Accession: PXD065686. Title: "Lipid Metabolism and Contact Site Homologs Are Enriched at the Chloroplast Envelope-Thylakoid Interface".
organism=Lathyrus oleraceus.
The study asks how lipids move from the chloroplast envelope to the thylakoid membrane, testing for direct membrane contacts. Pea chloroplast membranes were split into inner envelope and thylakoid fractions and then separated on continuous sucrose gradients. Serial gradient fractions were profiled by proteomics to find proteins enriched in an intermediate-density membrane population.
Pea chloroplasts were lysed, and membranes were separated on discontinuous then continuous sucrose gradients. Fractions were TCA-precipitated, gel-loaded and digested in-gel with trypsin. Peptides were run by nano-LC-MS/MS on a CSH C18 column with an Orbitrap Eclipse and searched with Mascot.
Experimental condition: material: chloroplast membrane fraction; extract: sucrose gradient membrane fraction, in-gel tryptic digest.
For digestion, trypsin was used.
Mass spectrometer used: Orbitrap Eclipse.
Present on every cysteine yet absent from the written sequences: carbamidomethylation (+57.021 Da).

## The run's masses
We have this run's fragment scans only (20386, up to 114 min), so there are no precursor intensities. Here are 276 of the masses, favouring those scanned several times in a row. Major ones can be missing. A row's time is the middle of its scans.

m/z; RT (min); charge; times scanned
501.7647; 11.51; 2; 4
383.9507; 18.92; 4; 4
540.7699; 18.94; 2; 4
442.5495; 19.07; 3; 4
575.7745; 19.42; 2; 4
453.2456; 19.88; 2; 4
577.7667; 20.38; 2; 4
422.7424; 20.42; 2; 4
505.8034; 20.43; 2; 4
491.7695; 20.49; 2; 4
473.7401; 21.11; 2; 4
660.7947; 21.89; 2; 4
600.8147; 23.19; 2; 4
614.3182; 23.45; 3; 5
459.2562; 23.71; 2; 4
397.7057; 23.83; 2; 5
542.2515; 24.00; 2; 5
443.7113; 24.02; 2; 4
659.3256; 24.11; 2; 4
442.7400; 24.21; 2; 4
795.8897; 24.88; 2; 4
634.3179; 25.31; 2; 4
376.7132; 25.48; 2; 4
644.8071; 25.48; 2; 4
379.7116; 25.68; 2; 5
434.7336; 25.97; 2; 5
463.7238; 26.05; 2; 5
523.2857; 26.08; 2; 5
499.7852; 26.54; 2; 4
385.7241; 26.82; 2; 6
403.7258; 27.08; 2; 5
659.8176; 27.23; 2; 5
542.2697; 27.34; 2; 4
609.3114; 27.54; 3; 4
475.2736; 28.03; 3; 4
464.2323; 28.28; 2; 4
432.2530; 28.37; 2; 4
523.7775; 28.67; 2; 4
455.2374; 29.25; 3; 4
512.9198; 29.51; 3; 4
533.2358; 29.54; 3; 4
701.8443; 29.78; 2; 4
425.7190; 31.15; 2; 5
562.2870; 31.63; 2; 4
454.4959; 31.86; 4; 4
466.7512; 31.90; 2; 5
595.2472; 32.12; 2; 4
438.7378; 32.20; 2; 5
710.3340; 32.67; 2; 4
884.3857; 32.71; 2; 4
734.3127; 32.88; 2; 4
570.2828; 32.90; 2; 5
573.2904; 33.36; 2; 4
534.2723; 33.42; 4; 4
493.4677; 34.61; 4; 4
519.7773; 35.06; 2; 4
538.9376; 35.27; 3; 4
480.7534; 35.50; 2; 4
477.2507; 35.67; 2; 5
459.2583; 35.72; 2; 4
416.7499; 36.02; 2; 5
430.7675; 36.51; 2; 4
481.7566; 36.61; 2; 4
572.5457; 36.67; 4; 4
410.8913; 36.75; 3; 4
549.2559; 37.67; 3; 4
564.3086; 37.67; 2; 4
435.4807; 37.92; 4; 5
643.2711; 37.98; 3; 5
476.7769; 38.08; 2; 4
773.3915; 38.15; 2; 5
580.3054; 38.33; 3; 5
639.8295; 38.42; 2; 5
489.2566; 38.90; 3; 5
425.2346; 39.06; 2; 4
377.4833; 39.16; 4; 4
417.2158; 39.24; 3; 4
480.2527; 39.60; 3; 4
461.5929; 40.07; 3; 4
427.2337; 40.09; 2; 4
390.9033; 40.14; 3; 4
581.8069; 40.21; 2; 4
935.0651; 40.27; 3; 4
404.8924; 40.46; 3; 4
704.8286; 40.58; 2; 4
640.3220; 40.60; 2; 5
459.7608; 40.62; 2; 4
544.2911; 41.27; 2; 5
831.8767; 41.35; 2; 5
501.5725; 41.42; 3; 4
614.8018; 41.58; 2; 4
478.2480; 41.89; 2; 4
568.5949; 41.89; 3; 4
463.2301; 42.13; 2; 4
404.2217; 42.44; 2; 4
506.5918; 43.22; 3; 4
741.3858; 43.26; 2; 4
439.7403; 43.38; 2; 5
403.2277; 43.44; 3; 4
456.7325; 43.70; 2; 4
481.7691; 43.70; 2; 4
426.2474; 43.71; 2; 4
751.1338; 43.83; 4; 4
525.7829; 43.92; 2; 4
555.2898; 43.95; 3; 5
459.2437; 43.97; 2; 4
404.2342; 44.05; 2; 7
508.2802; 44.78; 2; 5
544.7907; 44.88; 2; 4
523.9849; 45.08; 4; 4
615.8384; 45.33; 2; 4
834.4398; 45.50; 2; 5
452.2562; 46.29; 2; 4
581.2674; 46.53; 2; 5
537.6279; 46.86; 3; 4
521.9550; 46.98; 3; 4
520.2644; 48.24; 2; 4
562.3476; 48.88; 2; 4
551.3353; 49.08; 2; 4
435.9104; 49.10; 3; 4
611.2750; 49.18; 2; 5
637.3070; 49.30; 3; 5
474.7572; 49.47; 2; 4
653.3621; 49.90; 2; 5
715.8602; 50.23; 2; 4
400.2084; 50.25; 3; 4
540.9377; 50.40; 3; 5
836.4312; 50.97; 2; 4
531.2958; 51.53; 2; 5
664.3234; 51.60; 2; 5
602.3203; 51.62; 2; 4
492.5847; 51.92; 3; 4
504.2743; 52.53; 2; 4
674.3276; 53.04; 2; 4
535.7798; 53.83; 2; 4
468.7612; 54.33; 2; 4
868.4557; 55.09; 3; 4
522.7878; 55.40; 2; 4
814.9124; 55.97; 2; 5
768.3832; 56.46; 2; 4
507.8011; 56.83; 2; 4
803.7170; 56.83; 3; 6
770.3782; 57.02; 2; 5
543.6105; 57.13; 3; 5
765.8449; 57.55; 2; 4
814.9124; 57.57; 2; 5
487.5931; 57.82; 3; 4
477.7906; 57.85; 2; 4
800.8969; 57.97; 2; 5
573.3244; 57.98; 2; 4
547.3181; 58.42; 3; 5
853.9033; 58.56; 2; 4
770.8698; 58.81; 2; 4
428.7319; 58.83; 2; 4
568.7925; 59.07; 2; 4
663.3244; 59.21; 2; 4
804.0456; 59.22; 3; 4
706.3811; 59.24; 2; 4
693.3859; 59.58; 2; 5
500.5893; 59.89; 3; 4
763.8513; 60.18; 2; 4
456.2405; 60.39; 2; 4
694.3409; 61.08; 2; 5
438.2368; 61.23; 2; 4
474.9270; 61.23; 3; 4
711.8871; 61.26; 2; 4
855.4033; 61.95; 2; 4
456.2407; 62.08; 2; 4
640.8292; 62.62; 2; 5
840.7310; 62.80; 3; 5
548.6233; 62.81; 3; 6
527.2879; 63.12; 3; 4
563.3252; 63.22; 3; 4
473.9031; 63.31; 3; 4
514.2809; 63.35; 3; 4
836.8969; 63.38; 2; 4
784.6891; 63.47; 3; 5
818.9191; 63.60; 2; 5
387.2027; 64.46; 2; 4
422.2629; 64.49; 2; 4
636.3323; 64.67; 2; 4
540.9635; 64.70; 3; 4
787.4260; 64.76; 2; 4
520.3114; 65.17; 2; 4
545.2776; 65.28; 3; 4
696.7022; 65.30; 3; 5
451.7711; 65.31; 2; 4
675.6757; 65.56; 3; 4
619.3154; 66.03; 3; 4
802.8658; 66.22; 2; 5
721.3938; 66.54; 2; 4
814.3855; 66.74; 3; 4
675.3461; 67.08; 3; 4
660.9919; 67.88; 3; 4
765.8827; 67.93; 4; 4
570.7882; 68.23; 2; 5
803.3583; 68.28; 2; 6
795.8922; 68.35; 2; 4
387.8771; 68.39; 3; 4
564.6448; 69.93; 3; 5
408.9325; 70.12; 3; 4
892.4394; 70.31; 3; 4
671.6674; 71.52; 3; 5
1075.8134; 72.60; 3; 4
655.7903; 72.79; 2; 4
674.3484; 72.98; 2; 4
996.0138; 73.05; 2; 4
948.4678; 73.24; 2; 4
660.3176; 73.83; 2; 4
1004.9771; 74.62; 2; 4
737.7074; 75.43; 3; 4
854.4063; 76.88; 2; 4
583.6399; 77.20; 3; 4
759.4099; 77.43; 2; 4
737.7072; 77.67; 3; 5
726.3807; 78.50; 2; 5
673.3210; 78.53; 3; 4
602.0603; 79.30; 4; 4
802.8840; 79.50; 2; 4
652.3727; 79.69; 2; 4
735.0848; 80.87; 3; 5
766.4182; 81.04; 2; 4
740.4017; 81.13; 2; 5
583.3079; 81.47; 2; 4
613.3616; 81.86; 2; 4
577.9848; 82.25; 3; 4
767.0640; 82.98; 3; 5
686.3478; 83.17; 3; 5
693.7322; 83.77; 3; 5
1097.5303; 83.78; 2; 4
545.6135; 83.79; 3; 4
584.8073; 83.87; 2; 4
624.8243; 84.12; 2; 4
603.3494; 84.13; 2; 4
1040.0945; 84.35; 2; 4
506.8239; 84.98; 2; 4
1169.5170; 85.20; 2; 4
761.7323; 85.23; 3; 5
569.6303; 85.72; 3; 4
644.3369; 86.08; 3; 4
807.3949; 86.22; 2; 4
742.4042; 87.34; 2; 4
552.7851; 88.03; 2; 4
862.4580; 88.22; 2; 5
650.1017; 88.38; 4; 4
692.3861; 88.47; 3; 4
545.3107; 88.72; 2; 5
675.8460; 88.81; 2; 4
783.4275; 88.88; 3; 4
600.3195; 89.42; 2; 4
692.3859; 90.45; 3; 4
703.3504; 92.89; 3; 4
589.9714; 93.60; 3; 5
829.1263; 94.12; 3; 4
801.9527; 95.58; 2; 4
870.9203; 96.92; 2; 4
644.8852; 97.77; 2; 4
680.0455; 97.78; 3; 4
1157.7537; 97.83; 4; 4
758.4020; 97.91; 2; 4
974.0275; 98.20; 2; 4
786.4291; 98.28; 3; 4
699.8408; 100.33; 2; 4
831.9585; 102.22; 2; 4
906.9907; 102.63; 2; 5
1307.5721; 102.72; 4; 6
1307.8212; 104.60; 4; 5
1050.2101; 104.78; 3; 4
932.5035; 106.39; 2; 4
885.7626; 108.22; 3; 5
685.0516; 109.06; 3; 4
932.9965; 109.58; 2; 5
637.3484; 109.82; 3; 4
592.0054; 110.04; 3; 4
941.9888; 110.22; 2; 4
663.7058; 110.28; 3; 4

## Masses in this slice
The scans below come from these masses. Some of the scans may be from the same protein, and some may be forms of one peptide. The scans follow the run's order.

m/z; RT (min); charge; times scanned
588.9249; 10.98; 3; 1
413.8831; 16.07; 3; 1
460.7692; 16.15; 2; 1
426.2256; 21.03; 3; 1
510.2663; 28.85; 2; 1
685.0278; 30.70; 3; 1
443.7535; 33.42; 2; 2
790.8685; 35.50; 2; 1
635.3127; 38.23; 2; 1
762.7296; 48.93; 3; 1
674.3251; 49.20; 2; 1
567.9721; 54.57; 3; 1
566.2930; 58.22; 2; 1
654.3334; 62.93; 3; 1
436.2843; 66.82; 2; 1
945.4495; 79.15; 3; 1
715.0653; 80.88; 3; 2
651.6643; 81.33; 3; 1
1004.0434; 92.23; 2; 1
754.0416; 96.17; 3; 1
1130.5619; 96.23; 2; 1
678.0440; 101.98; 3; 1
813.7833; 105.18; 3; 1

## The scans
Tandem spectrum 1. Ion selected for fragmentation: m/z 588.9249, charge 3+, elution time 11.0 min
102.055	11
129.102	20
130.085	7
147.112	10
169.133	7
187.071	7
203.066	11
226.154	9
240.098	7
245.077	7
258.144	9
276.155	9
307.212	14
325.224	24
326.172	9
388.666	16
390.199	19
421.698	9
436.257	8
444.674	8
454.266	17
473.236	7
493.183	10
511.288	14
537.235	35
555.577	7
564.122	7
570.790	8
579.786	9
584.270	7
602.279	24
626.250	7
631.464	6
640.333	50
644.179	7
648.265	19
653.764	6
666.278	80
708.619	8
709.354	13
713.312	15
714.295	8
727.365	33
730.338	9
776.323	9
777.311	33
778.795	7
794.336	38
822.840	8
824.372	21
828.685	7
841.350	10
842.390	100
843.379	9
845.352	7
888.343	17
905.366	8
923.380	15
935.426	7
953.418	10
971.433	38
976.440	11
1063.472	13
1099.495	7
Peptide matches:
1. KPVEGESDEQEM(+15.99)NEK	almost certain, 99%
Source protein: Chloroplast lumen common family protein (KIW84_052083, A0A9D4WP59)
Assignments:
102.055 immonium E
129.102 y1-H2O
130.085 y1-NH3
147.112 y1
187.071 internal-EG
203.066 internal-SD
226.154 b2
245.077 internal-DE
258.144 y2-H2O
276.155 y2
307.212 b3-H2O
325.224 b3
326.172 internal-PVE
388.666 y6-H2O^2+
390.199 y3
421.698 b8^2+
436.257 b4-H2O
454.266 b4
473.236 y4-CH4SO
511.288 b5
537.235 y4
602.279 y5-CH4SO
640.333 b6
648.265 y5-H2O
666.278 y5
709.354 b7-H2O
727.365 b7
730.338 y6-CH4SO
776.323 y6-H2O
777.311 y6-NH3
794.336 y6
824.372 b8-H2O
842.390 b8
905.366 y7-H2O
923.380 y7
953.418 b9-H2O
971.433 b9
1099.495 b10

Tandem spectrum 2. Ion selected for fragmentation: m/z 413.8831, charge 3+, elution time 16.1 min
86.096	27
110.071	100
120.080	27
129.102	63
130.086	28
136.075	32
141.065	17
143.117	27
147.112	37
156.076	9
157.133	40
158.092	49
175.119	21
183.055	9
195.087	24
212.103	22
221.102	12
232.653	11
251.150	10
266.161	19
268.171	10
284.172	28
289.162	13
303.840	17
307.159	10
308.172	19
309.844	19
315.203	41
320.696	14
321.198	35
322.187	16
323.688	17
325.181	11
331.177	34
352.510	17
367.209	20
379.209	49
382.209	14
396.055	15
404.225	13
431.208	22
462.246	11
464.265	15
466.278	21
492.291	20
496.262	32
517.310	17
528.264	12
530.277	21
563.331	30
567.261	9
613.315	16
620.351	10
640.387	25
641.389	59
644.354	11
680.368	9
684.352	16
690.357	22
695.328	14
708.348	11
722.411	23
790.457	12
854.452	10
Peptide matches:
1. ALHGLAM(+15.99)VM(+15.99)HK	almost certain, 99%
Source protein: Chloroplast lumen common family protein (KIW84_052083, A0A9D4WP59)
Assignments:
86.096 immonium L/I
110.071 immonium H
129.102 y1-H2O
130.086 y1-NH3
147.112 y1
157.133 a2
266.161 y2-H2O
284.172 y2
308.172 internal-LHG
322.187 b3
352.510 y9^3+
367.209 y3-CH4SO
379.209 b4
431.208 y3
466.278 y4-CH4SO
492.291 b5
496.262 y9-CH4SO^2+
528.264 y9^2+
530.277 y4
563.331 b6
613.315 y5-CH4SO
684.352 y6-CH4SO
854.452 y8-CH4SO

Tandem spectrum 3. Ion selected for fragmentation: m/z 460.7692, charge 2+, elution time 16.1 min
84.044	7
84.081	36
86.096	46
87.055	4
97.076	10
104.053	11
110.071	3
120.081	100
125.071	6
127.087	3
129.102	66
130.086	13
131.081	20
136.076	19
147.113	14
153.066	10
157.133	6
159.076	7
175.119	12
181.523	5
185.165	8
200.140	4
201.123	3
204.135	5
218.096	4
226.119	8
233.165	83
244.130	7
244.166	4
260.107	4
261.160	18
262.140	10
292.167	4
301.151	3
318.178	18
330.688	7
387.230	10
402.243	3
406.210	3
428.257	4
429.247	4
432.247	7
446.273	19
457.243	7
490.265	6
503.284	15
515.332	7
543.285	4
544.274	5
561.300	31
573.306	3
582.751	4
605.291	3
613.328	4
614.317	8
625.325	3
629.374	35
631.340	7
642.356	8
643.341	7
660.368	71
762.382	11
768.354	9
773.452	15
Peptide matches:
1. YKNIINR	about even, 40%
2. KYNIQVR	less likely, 15%
3. anything else	about even, 45%
Different peptides fit this precursor.
Assignments, assuming the first:
84.081 immonium K-NH3
86.096 immonium L/I
87.055 immonium N
136.076 immonium Y
175.119 y1
292.167 b2
402.243 y3
406.210 b3
515.332 y4
629.374 y5

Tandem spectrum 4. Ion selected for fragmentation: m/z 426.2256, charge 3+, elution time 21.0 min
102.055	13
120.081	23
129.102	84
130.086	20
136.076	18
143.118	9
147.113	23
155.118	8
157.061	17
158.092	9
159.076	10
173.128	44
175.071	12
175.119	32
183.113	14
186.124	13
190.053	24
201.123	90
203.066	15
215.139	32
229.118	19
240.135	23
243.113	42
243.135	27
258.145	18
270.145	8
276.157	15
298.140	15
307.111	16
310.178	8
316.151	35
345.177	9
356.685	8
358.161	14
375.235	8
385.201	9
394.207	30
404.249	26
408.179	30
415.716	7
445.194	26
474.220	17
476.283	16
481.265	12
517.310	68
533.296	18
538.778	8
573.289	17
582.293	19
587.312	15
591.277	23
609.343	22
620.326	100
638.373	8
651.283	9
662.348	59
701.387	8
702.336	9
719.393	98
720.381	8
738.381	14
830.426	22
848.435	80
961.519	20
Peptide matches:
1. LSDLEVSEKEK	almost certain, 99%
Source protein: Uncharacterized protein (KIW84_040967, A0A9D4XBI3)
Assignments:
102.055 immonium E
129.102 y1-H2O
130.086 y1-NH3
147.113 y1
173.128 a2
175.071 internal-SD-CO
183.113 b2-H2O
201.123 b2
203.066 internal-SD
215.139 internal-LE-CO
229.118 internal-DL
243.135 internal-LE
258.145 y2-H2O
276.157 y2
298.140 b3-H2O
316.151 b3
345.177 internal-SEK
358.161 internal-DLE
404.249 y3
415.716 y7-H2O^2+
445.194 internal-SDLE
474.220 internal-SEKE
481.265 y8^2+
533.296 y4
538.778 y9^2+
573.289 y10-H2O^2+
582.293 y10^2+
620.326 y5
701.387 y6-H2O
719.393 y6
830.426 y7-H2O
848.435 y7
961.519 y8

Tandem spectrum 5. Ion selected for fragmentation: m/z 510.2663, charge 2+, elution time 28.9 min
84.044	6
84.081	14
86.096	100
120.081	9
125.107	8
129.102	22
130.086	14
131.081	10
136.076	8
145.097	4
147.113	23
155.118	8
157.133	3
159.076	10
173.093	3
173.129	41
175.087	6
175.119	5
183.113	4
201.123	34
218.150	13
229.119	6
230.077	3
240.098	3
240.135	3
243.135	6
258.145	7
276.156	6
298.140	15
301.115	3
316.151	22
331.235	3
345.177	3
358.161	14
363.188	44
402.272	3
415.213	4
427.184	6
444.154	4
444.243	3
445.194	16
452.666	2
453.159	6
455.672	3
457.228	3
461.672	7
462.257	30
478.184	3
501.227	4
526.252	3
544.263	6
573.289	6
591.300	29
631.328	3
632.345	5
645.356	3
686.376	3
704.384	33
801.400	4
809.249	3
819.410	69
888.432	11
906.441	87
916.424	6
Compared with scan 4, the neutral mass is about 257.14 Da lighter. Shared peaks include that scan's b2, b3, y1 and y2. Shifted by that mass: that scan's y5 to 363.188 (y3 here), y6 to 462.257 (y4 here), y7 to 591.300 (y5 here), y8 to 704.384 (y6 here).
Peptide matches:
1. LSDLEVSEK	almost certain, 99%
Source protein: Uncharacterized protein (KIW84_040967, A0A9D4XBI3)
Assignments:
84.044 immonium E-H2O
84.081 immonium K-NH3
86.096 immonium L/I
129.102 y1-H2O
130.086 y1-NH3
147.113 y1
173.129 a2
183.113 b2-H2O
201.123 b2
229.119 internal-DL
243.135 internal-LE
258.145 y2-H2O
276.156 y2
298.140 b3-H2O
316.151 b3
345.177 y3-H2O
358.161 internal-DLE
363.188 y3
444.243 y4-H2O
445.194 internal-SDLE
457.228 internal-DLEV
462.257 y4
573.289 y5-H2O
591.300 y5
686.376 y6-H2O
704.384 y6
801.400 y7-H2O
819.410 y7
888.432 y8-H2O
906.441 y8

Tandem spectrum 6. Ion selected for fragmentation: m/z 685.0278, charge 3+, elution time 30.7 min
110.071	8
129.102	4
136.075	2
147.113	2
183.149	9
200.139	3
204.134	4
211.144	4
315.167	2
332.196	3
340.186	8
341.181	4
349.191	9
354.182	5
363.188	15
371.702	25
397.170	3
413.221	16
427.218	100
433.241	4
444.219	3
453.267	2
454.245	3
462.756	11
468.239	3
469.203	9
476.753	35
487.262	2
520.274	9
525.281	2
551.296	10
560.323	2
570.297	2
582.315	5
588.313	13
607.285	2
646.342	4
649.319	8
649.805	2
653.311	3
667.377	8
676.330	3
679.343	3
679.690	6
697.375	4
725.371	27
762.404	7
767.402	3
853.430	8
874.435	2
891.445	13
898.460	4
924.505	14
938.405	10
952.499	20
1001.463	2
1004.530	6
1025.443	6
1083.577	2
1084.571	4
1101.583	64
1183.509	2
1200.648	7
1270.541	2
Peptide matches:
1. RVSGSTHQVPIEIESTQGK	almost certain, 99%
Source protein: Small ribosomal subunit protein uS7c (rps7, Q6KGX3)
Assignments:
110.071 immonium H
129.102 y1-H2O
147.113 y1
183.149 internal-PI-CO
204.134 y2
211.144 internal-PI
315.167 y3-NH3
332.196 y3
340.186 internal-PIE
354.182 b7-H2O^2+
363.188 b7^2+
427.218 b8^2+
433.241 y4
468.239 b9-NH3^2+
476.753 b9^2+
487.262 b5
520.274 y5
525.281 b10^2+
551.296 y10^2+
570.297 b6-H2O
582.315 internal-PIEIE
588.313 b6
646.342 b12^2+
649.319 y6
697.375 a7
725.371 b7
762.404 y7
767.402 b14^2+
853.430 b8
891.445 y8
924.505 a9
952.499 b9
1004.530 y9
1083.577 y10-H2O
1101.583 y10
1200.648 y11

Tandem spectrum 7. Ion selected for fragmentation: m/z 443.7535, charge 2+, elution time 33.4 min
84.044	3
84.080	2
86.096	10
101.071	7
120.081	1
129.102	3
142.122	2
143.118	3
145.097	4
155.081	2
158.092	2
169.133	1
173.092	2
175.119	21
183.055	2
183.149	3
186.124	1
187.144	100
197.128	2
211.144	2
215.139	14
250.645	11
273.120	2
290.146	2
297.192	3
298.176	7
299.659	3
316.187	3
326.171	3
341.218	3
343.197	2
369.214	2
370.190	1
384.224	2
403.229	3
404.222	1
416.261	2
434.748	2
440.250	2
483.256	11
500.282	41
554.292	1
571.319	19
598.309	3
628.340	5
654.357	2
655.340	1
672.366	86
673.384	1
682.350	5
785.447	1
Peptide matches:
1. TLTAPLDR	almost certain, 99%
Source protein: Uncharacterized protein (KIW84_076701, A0A9D4W0K0)
Assignments:
86.096 immonium L/I
145.097 internal-TA-CO
155.081 internal-TA-H2O
158.092 y1-NH3
173.092 internal-TA
175.119 y1
183.149 internal-PL-CO
187.144 a2
197.128 b2-H2O
211.144 internal-PL
215.139 b2
250.645 y4^2+
273.120 y2-NH3
290.146 y2
298.176 b3-H2O
316.187 b3
326.171 internal-PLD
369.214 b4-H2O
384.224 y7-H2O^2+
403.229 y3
434.748 precursor-H2O^2+
483.256 y4-NH3
500.282 y4
554.292 y5-NH3
571.319 y5
654.357 y6-H2O
655.340 y6-NH3
672.366 y6
785.447 y7

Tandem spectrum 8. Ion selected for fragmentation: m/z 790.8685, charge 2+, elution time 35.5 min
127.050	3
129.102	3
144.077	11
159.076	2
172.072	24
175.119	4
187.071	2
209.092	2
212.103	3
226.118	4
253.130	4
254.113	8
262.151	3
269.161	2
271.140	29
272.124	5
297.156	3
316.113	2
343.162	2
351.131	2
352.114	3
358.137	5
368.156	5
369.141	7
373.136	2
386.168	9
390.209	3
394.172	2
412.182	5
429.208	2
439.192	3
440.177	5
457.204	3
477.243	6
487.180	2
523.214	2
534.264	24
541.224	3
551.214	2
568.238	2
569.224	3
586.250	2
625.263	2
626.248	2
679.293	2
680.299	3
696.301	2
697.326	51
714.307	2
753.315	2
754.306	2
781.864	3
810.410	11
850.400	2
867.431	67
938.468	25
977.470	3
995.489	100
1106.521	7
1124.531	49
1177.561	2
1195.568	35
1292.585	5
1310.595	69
Peptide matches:
1. NGVDAEGAGIYGSQSR	almost certain, 99%
Source protein: Protein LHCP TRANSLOCATION DEFECT (KIW84_056041, A0A9D4WX57)
Assignments:
144.077 a2
159.076 internal-DA-CO
172.072 b2
175.119 y1
187.071 internal-DA
253.130 b3-H2O
254.113 b3-NH3
262.151 y2
271.140 b3
272.124 internal-GVD
316.113 internal-DAE
343.162 internal-GVDA
368.156 b4-H2O
369.141 b4-NH3
373.136 internal-DAEG
386.168 b4
390.209 y3
429.208 a5
439.192 b5-H2O
440.177 b5-NH3
457.204 b5
477.243 y4
534.264 y5
568.238 b6-H2O
569.224 b6-NH3
586.250 b6
625.263 b7-H2O
680.299 y6-NH3
696.301 b8-H2O
697.326 y6
714.307 b8
753.315 b9-H2O
754.306 b9-NH3
781.864 precursor-H2O^2+
810.410 y7
850.400 y8-NH3
867.431 y8
938.468 y9
995.489 y10
1106.521 y11-H2O
1124.531 y11
1177.561 y12-H2O
1195.568 y12
1292.585 y13-H2O
1310.595 y13

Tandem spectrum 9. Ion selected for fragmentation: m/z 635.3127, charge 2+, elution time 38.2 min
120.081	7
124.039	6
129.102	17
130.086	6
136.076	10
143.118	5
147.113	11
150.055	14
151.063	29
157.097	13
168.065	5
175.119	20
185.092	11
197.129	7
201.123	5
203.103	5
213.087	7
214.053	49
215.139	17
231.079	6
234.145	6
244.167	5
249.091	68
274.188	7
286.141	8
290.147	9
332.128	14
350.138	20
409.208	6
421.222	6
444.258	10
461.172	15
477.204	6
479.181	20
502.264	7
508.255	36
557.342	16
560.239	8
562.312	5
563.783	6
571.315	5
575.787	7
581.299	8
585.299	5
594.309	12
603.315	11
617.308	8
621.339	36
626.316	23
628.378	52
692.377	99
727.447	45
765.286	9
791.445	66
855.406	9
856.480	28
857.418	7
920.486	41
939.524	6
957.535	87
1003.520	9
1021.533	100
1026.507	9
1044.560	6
Peptide matches:
1. TM(+15.99)TEVALSM(+15.99)VR	almost certain, 99%
Source protein: Uncharacterized protein (KIW84_076701, A0A9D4W0K0)
Assignments:
175.119 y1
185.092 b2-CH4SO
201.123 internal-LS
231.079 b2-H2O
249.091 b2
274.188 y2
286.141 b3-CH4SO
332.128 b3-H2O
350.138 b3
421.222 y3
444.258 y4-CH4SO
461.172 b4-H2O
477.204 internal-M(+15.99)TEV
479.181 b4
502.264 y9-H2O^2+
508.255 y4
557.342 y5-CH4SO
560.239 b5-H2O
575.787 y10-H2O^2+
603.315 precursor-CH4SO^2+
621.339 y5
628.378 y6-CH4SO
692.377 y6
727.447 y7-CH4SO
791.445 y7
920.486 y8
957.535 y9-CH4SO
1003.520 y9-H2O
1021.533 y9

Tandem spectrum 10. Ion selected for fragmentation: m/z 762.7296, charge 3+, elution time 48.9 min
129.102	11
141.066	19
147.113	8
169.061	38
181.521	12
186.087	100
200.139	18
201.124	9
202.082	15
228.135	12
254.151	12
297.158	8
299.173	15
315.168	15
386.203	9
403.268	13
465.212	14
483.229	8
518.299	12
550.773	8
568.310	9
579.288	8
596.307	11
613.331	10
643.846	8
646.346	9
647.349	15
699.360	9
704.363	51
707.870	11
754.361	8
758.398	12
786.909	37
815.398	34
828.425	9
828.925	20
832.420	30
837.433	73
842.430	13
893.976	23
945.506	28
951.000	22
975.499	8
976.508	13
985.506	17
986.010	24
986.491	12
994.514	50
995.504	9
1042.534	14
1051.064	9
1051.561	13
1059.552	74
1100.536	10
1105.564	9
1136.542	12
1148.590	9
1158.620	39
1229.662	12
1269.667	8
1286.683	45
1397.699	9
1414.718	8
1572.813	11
Peptide matches:
1. ANISNLTGTQGAVNIQGEDQKK	almost certain, 99%
Source protein: Fructose-1,6-bisphosphatase, chloroplastic (FBP, P46275)
Assignments:
129.102 y1-H2O
147.113 y1
169.061 b2-NH3
186.087 b2
200.139 internal-NI-CO
201.124 internal-IS
202.082 internal-SN
228.135 internal-NI
299.173 b3
315.168 y5-H2O^2+
386.203 b4
403.268 y3
483.229 b5-NH3
518.299 y4
596.307 b6-NH3
613.331 b6
643.846 y12^2+
647.349 y5
699.360 y13-NH3^2+
704.363 y6
707.870 y13^2+
758.398 y14^2+
786.909 y15^2+
815.398 y7-NH3
828.425 y16-H2O^2+
828.925 y16-NH3^2+
832.420 y7
837.433 y16^2+
893.976 y17^2+
945.506 y8
951.000 y18^2+
985.506 y19-H2O^2+
986.010 y19-NH3^2+
994.514 y19^2+
1042.534 y9-NH3
1051.064 y20^2+
1051.561 y20^2+ M+1
1059.552 y9
1158.620 y10
1229.662 y11
1269.667 y12-NH3
1286.683 y12
1397.699 y13-NH3
1414.718 y13
1572.813 y15

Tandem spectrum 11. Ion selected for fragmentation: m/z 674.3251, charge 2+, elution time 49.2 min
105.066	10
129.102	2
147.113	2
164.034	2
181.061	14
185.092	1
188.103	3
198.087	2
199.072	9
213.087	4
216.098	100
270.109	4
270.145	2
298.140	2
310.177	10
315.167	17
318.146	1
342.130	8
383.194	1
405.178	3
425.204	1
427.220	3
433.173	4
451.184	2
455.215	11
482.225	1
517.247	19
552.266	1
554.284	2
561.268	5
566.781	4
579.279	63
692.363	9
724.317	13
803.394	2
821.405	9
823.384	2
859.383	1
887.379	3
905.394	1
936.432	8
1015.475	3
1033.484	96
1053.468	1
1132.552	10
Peptide matches:
1. SQVPDELPGDYK	almost certain, 99%
Source protein: Uncharacterized protein (KIW84_062084, A0A9D5A360)
Assignments:
129.102 y1-H2O
147.113 y1
185.092 internal-PD-CO
188.103 a2
198.087 b2-H2O
199.072 b2-NH3
213.087 internal-PD
216.098 b2
270.109 internal-PGD
298.140 b3-NH3
310.177 y2
315.167 b3
342.130 internal-PDE
383.194 internal-LPGD
425.204 y3
433.173 internal-PGDY
455.215 internal-PDEL
482.225 y4
517.247 y9^2+
552.266 internal-PDELP
561.268 y5-H2O
566.781 y10^2+
579.279 y5
692.363 y6
803.394 y7-H2O
821.405 y7
936.432 y8
1015.475 y9-H2O
1033.484 y9
1132.552 y10

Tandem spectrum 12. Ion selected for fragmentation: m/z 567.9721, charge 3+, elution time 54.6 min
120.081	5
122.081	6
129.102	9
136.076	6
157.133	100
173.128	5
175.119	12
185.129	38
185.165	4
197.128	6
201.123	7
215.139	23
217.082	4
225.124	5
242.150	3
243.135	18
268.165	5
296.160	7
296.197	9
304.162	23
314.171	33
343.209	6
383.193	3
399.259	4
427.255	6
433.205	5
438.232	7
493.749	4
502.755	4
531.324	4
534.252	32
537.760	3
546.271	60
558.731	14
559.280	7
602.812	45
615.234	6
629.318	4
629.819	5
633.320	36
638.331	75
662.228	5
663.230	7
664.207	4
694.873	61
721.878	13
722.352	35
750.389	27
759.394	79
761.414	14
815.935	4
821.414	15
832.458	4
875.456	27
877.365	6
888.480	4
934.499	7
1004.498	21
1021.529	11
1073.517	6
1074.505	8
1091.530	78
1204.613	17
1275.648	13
Peptide matches:
1. ALELAISENKVTEER	almost certain, 99%
Source protein: Chloroplast lumen common family protein (KIW84_052083, A0A9D4WP59)
Assignments:
157.133 a2
173.128 internal-IS-CO
175.119 y1
185.129 b2
201.123 internal-IS
215.139 internal-LE-CO
217.082 internal-SE
225.124 internal-LE-H2O
243.135 internal-LE
296.160 b3-H2O
304.162 y2
314.171 b3
399.259 a4
427.255 b4
433.205 y3
438.232 y7^2+
493.749 y8-H2O^2+
502.755 y8^2+
534.252 y4
537.760 y9-NH3^2+
546.271 y9^2+
602.812 y10^2+
629.819 y11-NH3^2+
633.320 y5
638.331 y11^2+
694.873 y12^2+
750.389 y13-H2O^2+
759.394 y13^2+
761.414 y6
815.935 y14^2+
875.456 y7
1004.498 y8
1073.517 y9-H2O
1074.505 y9-NH3
1091.530 y9
1204.613 y10
1275.648 y11

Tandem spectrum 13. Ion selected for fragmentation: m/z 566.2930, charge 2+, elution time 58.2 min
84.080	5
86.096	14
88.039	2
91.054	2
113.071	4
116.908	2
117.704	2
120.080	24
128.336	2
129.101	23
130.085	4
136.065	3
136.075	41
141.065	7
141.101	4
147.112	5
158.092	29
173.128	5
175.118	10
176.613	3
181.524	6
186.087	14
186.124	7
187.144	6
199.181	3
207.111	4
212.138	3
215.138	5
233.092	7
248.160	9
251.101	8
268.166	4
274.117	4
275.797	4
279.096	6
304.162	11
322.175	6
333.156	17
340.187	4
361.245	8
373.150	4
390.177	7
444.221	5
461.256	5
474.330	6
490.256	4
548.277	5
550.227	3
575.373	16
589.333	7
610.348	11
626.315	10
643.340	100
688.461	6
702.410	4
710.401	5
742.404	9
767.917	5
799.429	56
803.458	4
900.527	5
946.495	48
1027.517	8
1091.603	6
Peptide matches:
1. NAFGVPLEER	almost certain, 99%
Source protein: Uncharacterized protein (KIW84_040967, A0A9D4XBI3)
Assignments:
86.096 immonium L/I
120.080 immonium F
158.092 a2
175.118 y1
186.087 b2
304.162 y2
322.175 y5^2+
333.156 b3
340.187 internal-PLE
373.150 b4-NH3
390.177 b4
626.315 y5-NH3
643.340 y5
742.404 y6
799.429 y7
946.495 y8
Likely co-fragmented peptide: YDSIKGDGSSITLLTK/3 at m/z 566.64, with y1 147.112, y2 248.160, b2 279.096, y3 361.245, y4 474.330, y5 575.373, y6 688.461

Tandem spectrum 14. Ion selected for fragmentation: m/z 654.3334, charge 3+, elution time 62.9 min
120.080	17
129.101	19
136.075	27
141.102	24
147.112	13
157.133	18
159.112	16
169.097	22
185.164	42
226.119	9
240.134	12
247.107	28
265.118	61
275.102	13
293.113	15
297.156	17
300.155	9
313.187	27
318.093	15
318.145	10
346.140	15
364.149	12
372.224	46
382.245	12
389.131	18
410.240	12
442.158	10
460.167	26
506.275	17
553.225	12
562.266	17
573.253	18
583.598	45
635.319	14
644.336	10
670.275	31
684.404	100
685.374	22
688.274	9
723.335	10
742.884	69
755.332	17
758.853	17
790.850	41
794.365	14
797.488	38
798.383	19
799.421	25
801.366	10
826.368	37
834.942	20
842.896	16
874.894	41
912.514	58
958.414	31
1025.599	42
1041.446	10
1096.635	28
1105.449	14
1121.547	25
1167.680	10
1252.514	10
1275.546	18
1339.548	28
Peptide matches:
1. EYAIDSDAALDLPSKPQK	almost certain, 99%
Source protein: Glutathione reductase, chloroplastic/mitochondrial (GR, P27456)
Assignments:
129.101 y1-H2O
136.075 immonium Y
147.112 y1
226.119 internal-PQ
265.118 a2
275.102 b2-H2O
293.113 b2
300.155 internal-AID
313.187 internal-PSK
318.093 internal-DSD
346.140 b3-H2O
364.149 b3
372.224 y3
389.131 internal-DSDA
410.240 internal-PSKP
684.404 y6
685.374 y13^2+
742.884 y14^2+
797.488 y7
799.421 y15^2+
834.942 y16^2+
912.514 y8
1025.599 y9
1096.635 y10
1167.680 y11

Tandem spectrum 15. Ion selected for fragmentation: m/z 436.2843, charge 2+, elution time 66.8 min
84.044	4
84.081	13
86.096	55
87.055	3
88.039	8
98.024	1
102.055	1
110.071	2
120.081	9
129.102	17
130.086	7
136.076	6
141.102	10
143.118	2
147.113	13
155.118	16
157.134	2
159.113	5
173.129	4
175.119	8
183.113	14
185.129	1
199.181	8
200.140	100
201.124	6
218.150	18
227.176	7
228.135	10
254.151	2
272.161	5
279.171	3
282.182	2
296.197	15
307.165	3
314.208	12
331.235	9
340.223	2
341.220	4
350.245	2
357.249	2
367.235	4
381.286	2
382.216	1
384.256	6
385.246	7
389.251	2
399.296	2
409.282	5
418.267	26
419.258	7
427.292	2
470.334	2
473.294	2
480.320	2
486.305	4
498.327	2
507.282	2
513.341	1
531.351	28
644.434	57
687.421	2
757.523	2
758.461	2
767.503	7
Peptide matches:
1. NILLSLAK	almost certain, 99%
Source protein: Pentatricopeptide repeat-containing protein (KIW84_066295, A0A9D5A8F1)
Assignments:
84.081 immonium K-NH3
86.096 immonium L/I
87.055 a1
129.102 y1-H2O
130.086 y1-NH3
147.113 y1
157.134 internal-LA-CO
185.129 internal-LA
199.181 internal-IL-CO
200.140 a2
201.124 y2-NH3
218.150 y2
227.176 internal-IL
228.135 b2
254.151 internal-SLA-H2O
272.161 internal-SLA
314.208 y3-NH3
331.235 y3
341.220 b3
385.246 internal-LSLA
418.267 y4
427.292 internal-ILLS
513.341 y5-H2O
531.351 y5
644.434 y6
757.523 y7

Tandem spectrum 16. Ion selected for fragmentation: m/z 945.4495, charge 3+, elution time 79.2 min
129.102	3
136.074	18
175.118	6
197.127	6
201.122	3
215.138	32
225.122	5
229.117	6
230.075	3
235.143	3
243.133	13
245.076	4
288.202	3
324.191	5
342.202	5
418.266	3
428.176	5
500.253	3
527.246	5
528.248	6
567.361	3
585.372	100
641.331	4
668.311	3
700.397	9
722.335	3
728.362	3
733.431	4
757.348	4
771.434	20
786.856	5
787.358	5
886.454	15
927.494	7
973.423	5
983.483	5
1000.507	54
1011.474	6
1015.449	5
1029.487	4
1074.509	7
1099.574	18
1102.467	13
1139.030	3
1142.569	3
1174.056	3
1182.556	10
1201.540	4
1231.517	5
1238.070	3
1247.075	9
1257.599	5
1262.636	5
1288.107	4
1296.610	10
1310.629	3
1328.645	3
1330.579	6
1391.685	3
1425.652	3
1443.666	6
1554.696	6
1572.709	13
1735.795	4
Peptide matches:
1. EIVESEGERIDADEYVNDADPSILR	almost certain, 99%
Source protein: Uncharacterized protein (KIW84_062084, A0A9D5A360)
Assignments:
136.074 immonium Y
175.118 y1
201.122 internal-SI
215.138 a2
225.122 b2-H2O
229.117 internal-VE
230.075 internal-ND
243.133 b2
245.076 internal-DE
288.202 y2
324.191 b3-H2O
342.202 b3
567.361 y5-H2O
585.372 y5
700.397 y6
722.335 b13^2+
771.434 y7
786.856 b14^2+
787.358 b14^2+ M+1
886.454 y8
983.483 y9-NH3
1000.507 y9
1011.474 b9-H2O
1029.487 b9
1074.509 y19^2+
1099.574 y10
1139.030 y20^2+
1142.569 b10
1174.056 y21-NH3^2+
1182.556 y21^2+
1238.070 y22-H2O^2+
1247.075 y22^2+
1257.599 b11
1262.636 y11
1288.107 y23-NH3^2+
1296.610 y23^2+
1310.629 b12-H2O
1328.645 b12
1391.685 y12
1425.652 b13-H2O
1443.666 b13
1554.696 b14-H2O
1572.709 b14
1735.795 b15

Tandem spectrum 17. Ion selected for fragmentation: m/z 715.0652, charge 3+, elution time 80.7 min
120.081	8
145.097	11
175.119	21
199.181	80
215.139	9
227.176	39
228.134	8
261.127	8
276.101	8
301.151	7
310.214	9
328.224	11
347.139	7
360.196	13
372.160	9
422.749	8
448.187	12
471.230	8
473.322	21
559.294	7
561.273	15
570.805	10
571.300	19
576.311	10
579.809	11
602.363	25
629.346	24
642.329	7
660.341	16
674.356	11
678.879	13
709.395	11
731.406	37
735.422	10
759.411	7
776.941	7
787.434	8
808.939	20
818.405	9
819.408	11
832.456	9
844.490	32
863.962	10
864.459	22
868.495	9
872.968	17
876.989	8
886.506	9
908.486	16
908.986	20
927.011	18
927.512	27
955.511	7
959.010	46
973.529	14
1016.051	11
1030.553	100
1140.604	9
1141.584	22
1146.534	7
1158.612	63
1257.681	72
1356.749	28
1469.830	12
Peptide matches:
1. ILTAQM(+15.99)LVVQGELEEGLKR	almost certain, 99%
Source protein: Chloroplast lumen common family protein (KIW84_052083, A0A9D4WP59)
Assignments:
175.119 y1
199.181 a2
215.139 internal-LT
227.176 b2
228.134 internal-VQ
261.127 internal-M(+15.99)L
276.101 internal-QM(+15.99)
301.151 internal-TAQ
310.214 b3-H2O
328.224 b3
347.139 internal-AQM(+15.99)
360.196 internal-M(+15.99)LV
422.749 y7^2+
448.187 internal-TAQM(+15.99)
473.322 y4
570.805 y10-H2O^2+
571.300 y10-NH3^2+
579.809 y10^2+
602.363 y5
629.346 y11^2+
674.356 b6
678.879 y12^2+
709.395 precursor-NH3^3+
731.406 y6
735.422 y13^2+
776.941 y14-CH4SO^2+
787.434 b7
808.939 y14^2+
844.490 y7
863.962 y15-H2O^2+
864.459 y15-NH3^2+
868.495 b8-H2O
872.968 y15^2+
886.506 b8
908.486 y16^2+
908.986 y16^2+ M+1
927.011 y17-CH4SO^2+
927.512 y17-CH4SO^2+ M+1
959.010 y17^2+
973.529 y8
1030.553 y9
1140.604 y10-H2O
1141.584 y10-NH3
1158.612 y10
1257.681 y11
1356.749 y12
1469.830 y13

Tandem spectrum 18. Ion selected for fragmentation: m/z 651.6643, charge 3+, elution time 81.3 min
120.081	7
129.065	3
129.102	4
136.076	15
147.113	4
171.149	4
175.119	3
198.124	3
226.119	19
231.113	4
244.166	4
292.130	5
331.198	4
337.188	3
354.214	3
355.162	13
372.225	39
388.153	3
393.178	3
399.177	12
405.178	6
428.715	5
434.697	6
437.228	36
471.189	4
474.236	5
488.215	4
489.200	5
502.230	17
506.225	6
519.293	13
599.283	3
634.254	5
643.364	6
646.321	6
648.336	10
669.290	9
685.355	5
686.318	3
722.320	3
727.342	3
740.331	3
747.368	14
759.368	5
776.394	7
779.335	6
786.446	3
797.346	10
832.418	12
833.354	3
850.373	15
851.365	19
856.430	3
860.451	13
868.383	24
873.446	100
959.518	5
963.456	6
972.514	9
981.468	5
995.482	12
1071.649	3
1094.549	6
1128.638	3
Peptide matches:
1. QFETYQALVPQEFPQK	almost certain, 99%
Source protein: Chloroplast lumen common family protein (KIW84_052083, A0A9D4WP59)
Assignments:
120.081 immonium F
129.102 y1-H2O
136.076 immonium Y
147.113 y1
198.124 internal-PQ-CO
226.119 internal-PQ
292.130 internal-YQ
354.214 y3-H2O
355.162 internal-PQE
372.225 y3
388.153 b3-NH3
393.178 internal-TYQ
405.178 b3
428.715 y7-NH3^2+
437.228 y7^2+
488.215 b4-H2O
489.200 b4-NH3
502.230 internal-PQEF
506.225 b4
519.293 y4
599.283 internal-PQEFP
648.336 y5
669.290 b5
727.342 internal-PQEFPQ
759.368 y6-NH3
776.394 y6
779.335 b6-H2O
797.346 b6
850.373 b7-H2O
851.365 b7-NH3
868.383 b7
873.446 y7
963.456 b8-H2O
972.514 y8
981.468 b8
Likely co-fragmented peptide: KAQVEEFYVITWESPK/3 at m/z 652.00, with y2 244.166, y3 331.198, y5 646.321, b6 685.355, y6 747.368, b7 832.418, y7 860.451, y8 959.518, b8 995.482, b9 1094.549

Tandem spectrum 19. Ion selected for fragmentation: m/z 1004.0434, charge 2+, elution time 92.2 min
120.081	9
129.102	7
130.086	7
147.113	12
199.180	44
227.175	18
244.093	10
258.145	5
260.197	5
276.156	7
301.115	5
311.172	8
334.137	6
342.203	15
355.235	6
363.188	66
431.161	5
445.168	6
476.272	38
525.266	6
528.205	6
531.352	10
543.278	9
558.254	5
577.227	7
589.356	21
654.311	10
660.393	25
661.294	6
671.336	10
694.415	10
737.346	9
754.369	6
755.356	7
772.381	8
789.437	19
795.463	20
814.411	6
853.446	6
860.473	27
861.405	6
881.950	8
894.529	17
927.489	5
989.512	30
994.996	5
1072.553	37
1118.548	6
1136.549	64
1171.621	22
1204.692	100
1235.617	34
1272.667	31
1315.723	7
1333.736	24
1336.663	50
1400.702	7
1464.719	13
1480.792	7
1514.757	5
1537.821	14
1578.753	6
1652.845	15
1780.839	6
Peptide matches:
1. LIQDGFEPNVVTYGTILK	almost certain, 99%
Source protein: Pentatricopeptide repeat-containing protein (KIW84_066295, A0A9D5A8F1)
Assignments:
120.081 immonium F
129.102 y1-H2O
130.086 y1-NH3
147.113 y1
199.180 a2
227.175 b2
260.197 y2
301.115 internal-QDG
311.172 internal-PNV
334.137 internal-GFE
355.235 b3
531.352 y5
694.415 y6
795.463 y7
881.950 y16-H2O^2+
894.529 y8
1204.692 y11
1315.723 y12-H2O
1333.736 y12
1480.792 y13
1537.821 y14
1652.845 y15

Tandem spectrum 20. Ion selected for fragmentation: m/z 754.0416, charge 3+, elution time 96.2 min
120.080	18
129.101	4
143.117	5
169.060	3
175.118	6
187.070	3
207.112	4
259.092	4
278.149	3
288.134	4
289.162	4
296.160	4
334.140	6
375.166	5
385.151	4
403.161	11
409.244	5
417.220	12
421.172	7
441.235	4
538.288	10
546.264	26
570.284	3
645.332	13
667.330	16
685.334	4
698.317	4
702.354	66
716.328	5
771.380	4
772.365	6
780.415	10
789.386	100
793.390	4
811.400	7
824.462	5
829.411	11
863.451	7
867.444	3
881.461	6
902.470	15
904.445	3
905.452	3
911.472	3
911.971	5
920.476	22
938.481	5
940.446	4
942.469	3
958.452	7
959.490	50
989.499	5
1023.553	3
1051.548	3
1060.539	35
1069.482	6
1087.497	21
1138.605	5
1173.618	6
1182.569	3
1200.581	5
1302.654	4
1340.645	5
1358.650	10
Peptide matches:
1. EGFSPPTIEEITGISGVEQNR	almost certain, 99%
Source protein: Uncharacterized protein (KIW84_063855, A0A9D4WAY4)
Assignments:
120.080 immonium F
169.060 b2-H2O
175.118 y1
187.070 b2
259.092 internal-EE
278.149 internal-PPT-H2O
289.162 y2
296.160 internal-PPT
334.140 b3
403.161 b4-H2O
409.244 internal-PPTI
417.220 y3
421.172 b4
441.235 internal-PTIE
538.288 internal-PPTIE
546.264 y4
645.332 y5
667.330 internal-PPTIEE
698.317 b7-H2O
702.354 y6
716.328 b7
771.380 y7-H2O
772.365 y7-NH3
789.386 y7
811.400 b8-H2O
829.411 b8
902.470 y8
911.472 y17-H2O^2+
911.971 y17-NH3^2+
920.476 y17^2+
940.446 b9-H2O
942.469 y9-NH3
958.452 b9
959.490 y9
1060.539 y10
1069.482 b10-H2O
1087.497 b10
1173.618 y11
1182.569 b11-H2O
1200.581 b11
1302.654 y12
1340.645 b13-H2O
1358.650 b13

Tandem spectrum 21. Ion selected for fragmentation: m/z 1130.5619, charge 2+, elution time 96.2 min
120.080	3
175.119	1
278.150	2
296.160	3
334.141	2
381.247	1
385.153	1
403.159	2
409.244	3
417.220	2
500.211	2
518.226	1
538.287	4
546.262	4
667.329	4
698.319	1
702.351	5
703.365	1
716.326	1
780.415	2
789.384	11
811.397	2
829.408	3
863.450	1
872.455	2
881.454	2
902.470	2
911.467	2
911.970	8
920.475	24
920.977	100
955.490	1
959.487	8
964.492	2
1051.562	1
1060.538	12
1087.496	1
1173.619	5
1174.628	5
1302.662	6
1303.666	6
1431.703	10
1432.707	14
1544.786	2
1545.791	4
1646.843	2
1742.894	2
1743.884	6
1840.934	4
Same neutral mass as scan 20, in a different charge state and at about the same time. Recurring here: that scan's y6, y7, y8, y9, y10, y11, y12 and y17^2+.
Peptide matches:
1. EGFSPPTIEEITGISGVEQNR	almost certain, 99%
Source protein: Uncharacterized protein (KIW84_063855, A0A9D4WAY4)
Assignments:
120.080 immonium F
175.119 y1
278.150 internal-PPT-H2O
296.160 internal-PPT
334.141 b3
403.159 b4-H2O
409.244 internal-PPTI
417.220 y3
500.211 b5-H2O
518.226 b5
538.287 internal-PPTIE
546.262 y4
667.329 internal-PPTIEE
698.319 b7-H2O
702.351 y6
716.326 b7
789.384 y7
811.397 b8-H2O
829.408 b8
902.470 y8
911.467 y17-H2O^2+
911.970 y17-NH3^2+
920.475 y17^2+
959.487 y9
1060.538 y10
1087.496 b10
1173.619 y11
1174.628 y11 M+1
1302.662 y12
1303.666 y12 M+1
1431.703 y13
1432.707 y13 M+1
1544.786 y14
1545.791 y14 M+1
1742.894 y16

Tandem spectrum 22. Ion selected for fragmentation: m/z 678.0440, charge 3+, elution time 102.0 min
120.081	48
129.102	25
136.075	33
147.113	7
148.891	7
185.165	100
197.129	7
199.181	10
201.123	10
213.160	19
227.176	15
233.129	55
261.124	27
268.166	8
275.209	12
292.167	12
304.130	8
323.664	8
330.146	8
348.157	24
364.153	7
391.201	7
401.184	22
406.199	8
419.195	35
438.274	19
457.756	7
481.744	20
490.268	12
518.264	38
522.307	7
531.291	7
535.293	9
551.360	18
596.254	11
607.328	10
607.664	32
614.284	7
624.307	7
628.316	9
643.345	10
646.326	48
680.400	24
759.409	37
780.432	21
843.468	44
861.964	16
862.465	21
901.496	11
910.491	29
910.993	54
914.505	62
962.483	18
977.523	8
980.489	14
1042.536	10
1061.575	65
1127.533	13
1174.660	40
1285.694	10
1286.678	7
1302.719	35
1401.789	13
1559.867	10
Peptide matches:
1. VIPYSAVQLFAYEIYKK	almost certain, 99%
Source protein: Uncharacterized protein (KIW84_076701, A0A9D4W0K0)
Assignments:
120.081 immonium F
129.102 y1-H2O
136.075 immonium Y
147.113 y1
185.165 a2
213.160 b2
233.129 internal-PY-CO
261.124 internal-PY
275.209 y2
292.167 internal-YK
330.146 internal-PYS-H2O
348.157 internal-PYS
364.153 internal-AYE
406.199 internal-YEI
419.195 internal-PYSA
438.274 y3
457.756 y7^2+
518.264 internal-PYSAV
531.291 y8^2+
551.360 y4
607.328 y15^3+
643.345 y10-NH3^2+
646.326 internal-PYSAVQ
680.400 y5
780.432 y13^2+
843.468 y6
861.964 y14^2+
862.465 y14^2+ M+1
910.491 y15^2+
910.993 y15^2+ M+1
914.505 y7
1061.575 y8
1174.660 y9
1285.694 y10-NH3
1302.719 y10
1401.789 y11
1559.867 y13

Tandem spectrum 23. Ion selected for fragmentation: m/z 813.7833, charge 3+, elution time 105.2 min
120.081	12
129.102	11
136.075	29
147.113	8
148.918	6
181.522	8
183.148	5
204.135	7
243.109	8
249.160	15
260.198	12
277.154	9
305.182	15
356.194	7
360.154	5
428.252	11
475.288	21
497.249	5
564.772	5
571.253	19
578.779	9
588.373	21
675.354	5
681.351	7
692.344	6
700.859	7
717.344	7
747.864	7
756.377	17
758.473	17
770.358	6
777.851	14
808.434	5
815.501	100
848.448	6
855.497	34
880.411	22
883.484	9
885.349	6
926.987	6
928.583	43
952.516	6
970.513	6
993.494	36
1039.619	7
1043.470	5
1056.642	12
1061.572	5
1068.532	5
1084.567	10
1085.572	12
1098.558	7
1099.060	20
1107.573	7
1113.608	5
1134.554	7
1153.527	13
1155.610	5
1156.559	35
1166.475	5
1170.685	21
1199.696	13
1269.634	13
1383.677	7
Peptide matches: no peptide assigned
A peptide near this m/z would explain some peaks: KKDDTEYIYLNQLGGILGLTGK/3 at m/z 813.78, with y1 147.113, y2 204.135, y3 305.182, y5 475.288, y6 588.373, b6 717.344, y8 758.473, y9 815.501, b7 880.411, y10 928.583, b8 993.494, y11 1056.642, b9 1156.559, y12 1170.685, b10 1269.634, b11 1383.677

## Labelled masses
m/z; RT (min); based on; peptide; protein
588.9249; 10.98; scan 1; KPVEGESDEQEM(+15.99)NEK; Chloroplast lumen common family protein (A0A9D4WP59)
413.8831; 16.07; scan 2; ALHGLAM(+15.99)VM(+15.99)HK; Chloroplast lumen common family protein (A0A9D4WP59)
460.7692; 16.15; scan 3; YKNIINR (only a guess); -
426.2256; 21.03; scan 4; LSDLEVSEKEK; Uncharacterized protein (A0A9D4XBI3)
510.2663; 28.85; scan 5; LSDLEVSEK; Uncharacterized protein (A0A9D4XBI3)
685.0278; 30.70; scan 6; RVSGSTHQVPIEIESTQGK; rps7
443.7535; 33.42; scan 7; TLTAPLDR; Uncharacterized protein (A0A9D4W0K0)
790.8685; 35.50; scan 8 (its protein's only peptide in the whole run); NGVDAEGAGIYGSQSR; Protein LHCP TRANSLOCATION DEFECT (A0A9D4WX57) (rests on one peptide)
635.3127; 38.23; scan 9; TM(+15.99)TEVALSM(+15.99)VR; Uncharacterized protein (A0A9D4W0K0)
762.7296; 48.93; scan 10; ANISNLTGTQGAVNIQGEDQKK; FBP
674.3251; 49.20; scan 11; SQVPDELPGDYK; Uncharacterized protein (A0A9D5A360)
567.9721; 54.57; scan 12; ALELAISENKVTEER; Chloroplast lumen common family protein (A0A9D4WP59)
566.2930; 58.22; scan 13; NAFGVPLEER; Uncharacterized protein (A0A9D4XBI3)
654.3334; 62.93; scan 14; EYAIDSDAALDLPSKPQK; GR
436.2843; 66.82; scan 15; NILLSLAK; Pentatricopeptide repeat-containing protein (A0A9D5A8F1)
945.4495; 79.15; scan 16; EIVESEGERIDADEYVNDADPSILR; Uncharacterized protein (A0A9D5A360)
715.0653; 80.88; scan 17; ILTAQM(+15.99)LVVQGELEEGLKR; Chloroplast lumen common family protein (A0A9D4WP59)
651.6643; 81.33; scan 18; QFETYQALVPQEFPQK; Chloroplast lumen common family protein (A0A9D4WP59)
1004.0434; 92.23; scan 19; LIQDGFEPNVVTYGTILK; Pentatricopeptide repeat-containing protein (A0A9D5A8F1)
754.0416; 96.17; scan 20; EGFSPPTIEEITGISGVEQNR; Uncharacterized protein (A0A9D4WAY4)
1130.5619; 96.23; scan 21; EGFSPPTIEEITGISGVEQNR; Uncharacterized protein (A0A9D4WAY4)
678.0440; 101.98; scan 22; VIPYSAVQLFAYEIYKK; Uncharacterized protein (A0A9D4W0K0)
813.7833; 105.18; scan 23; unassigned; -

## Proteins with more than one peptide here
- Scans 1, 2, 12, 17 and 18: 5 peptides of Chloroplast lumen common family protein (KIW84_052083, A0A9D4WP59). These scans cover residues 116-130, 209-219, 233-247, 251-269 and 303-318 of its 348 residues.
- Scans 4, 5 and 13: 3 peptides of Uncharacterized protein (KIW84_040967, A0A9D4XBI3). These scans cover residues 150-160 and 331-340 of its 658 residues.
- Scans 7, 9 and 22: 3 peptides of Uncharacterized protein (KIW84_076701, A0A9D4W0K0). These scans cover residues 101-108, 158-174 and 221-231 of its 380 residues.
- Scans 11 and 16: 2 peptides of Uncharacterized protein (KIW84_062084, A0A9D5A360). These scans cover residues 30-54 and 149-160 of its 272 residues.
- Scans 15 and 19: 2 peptides of Pentatricopeptide repeat-containing protein (KIW84_066295, A0A9D5A8F1). These scans cover residues 446-463 and 529-536 of its 583 residues.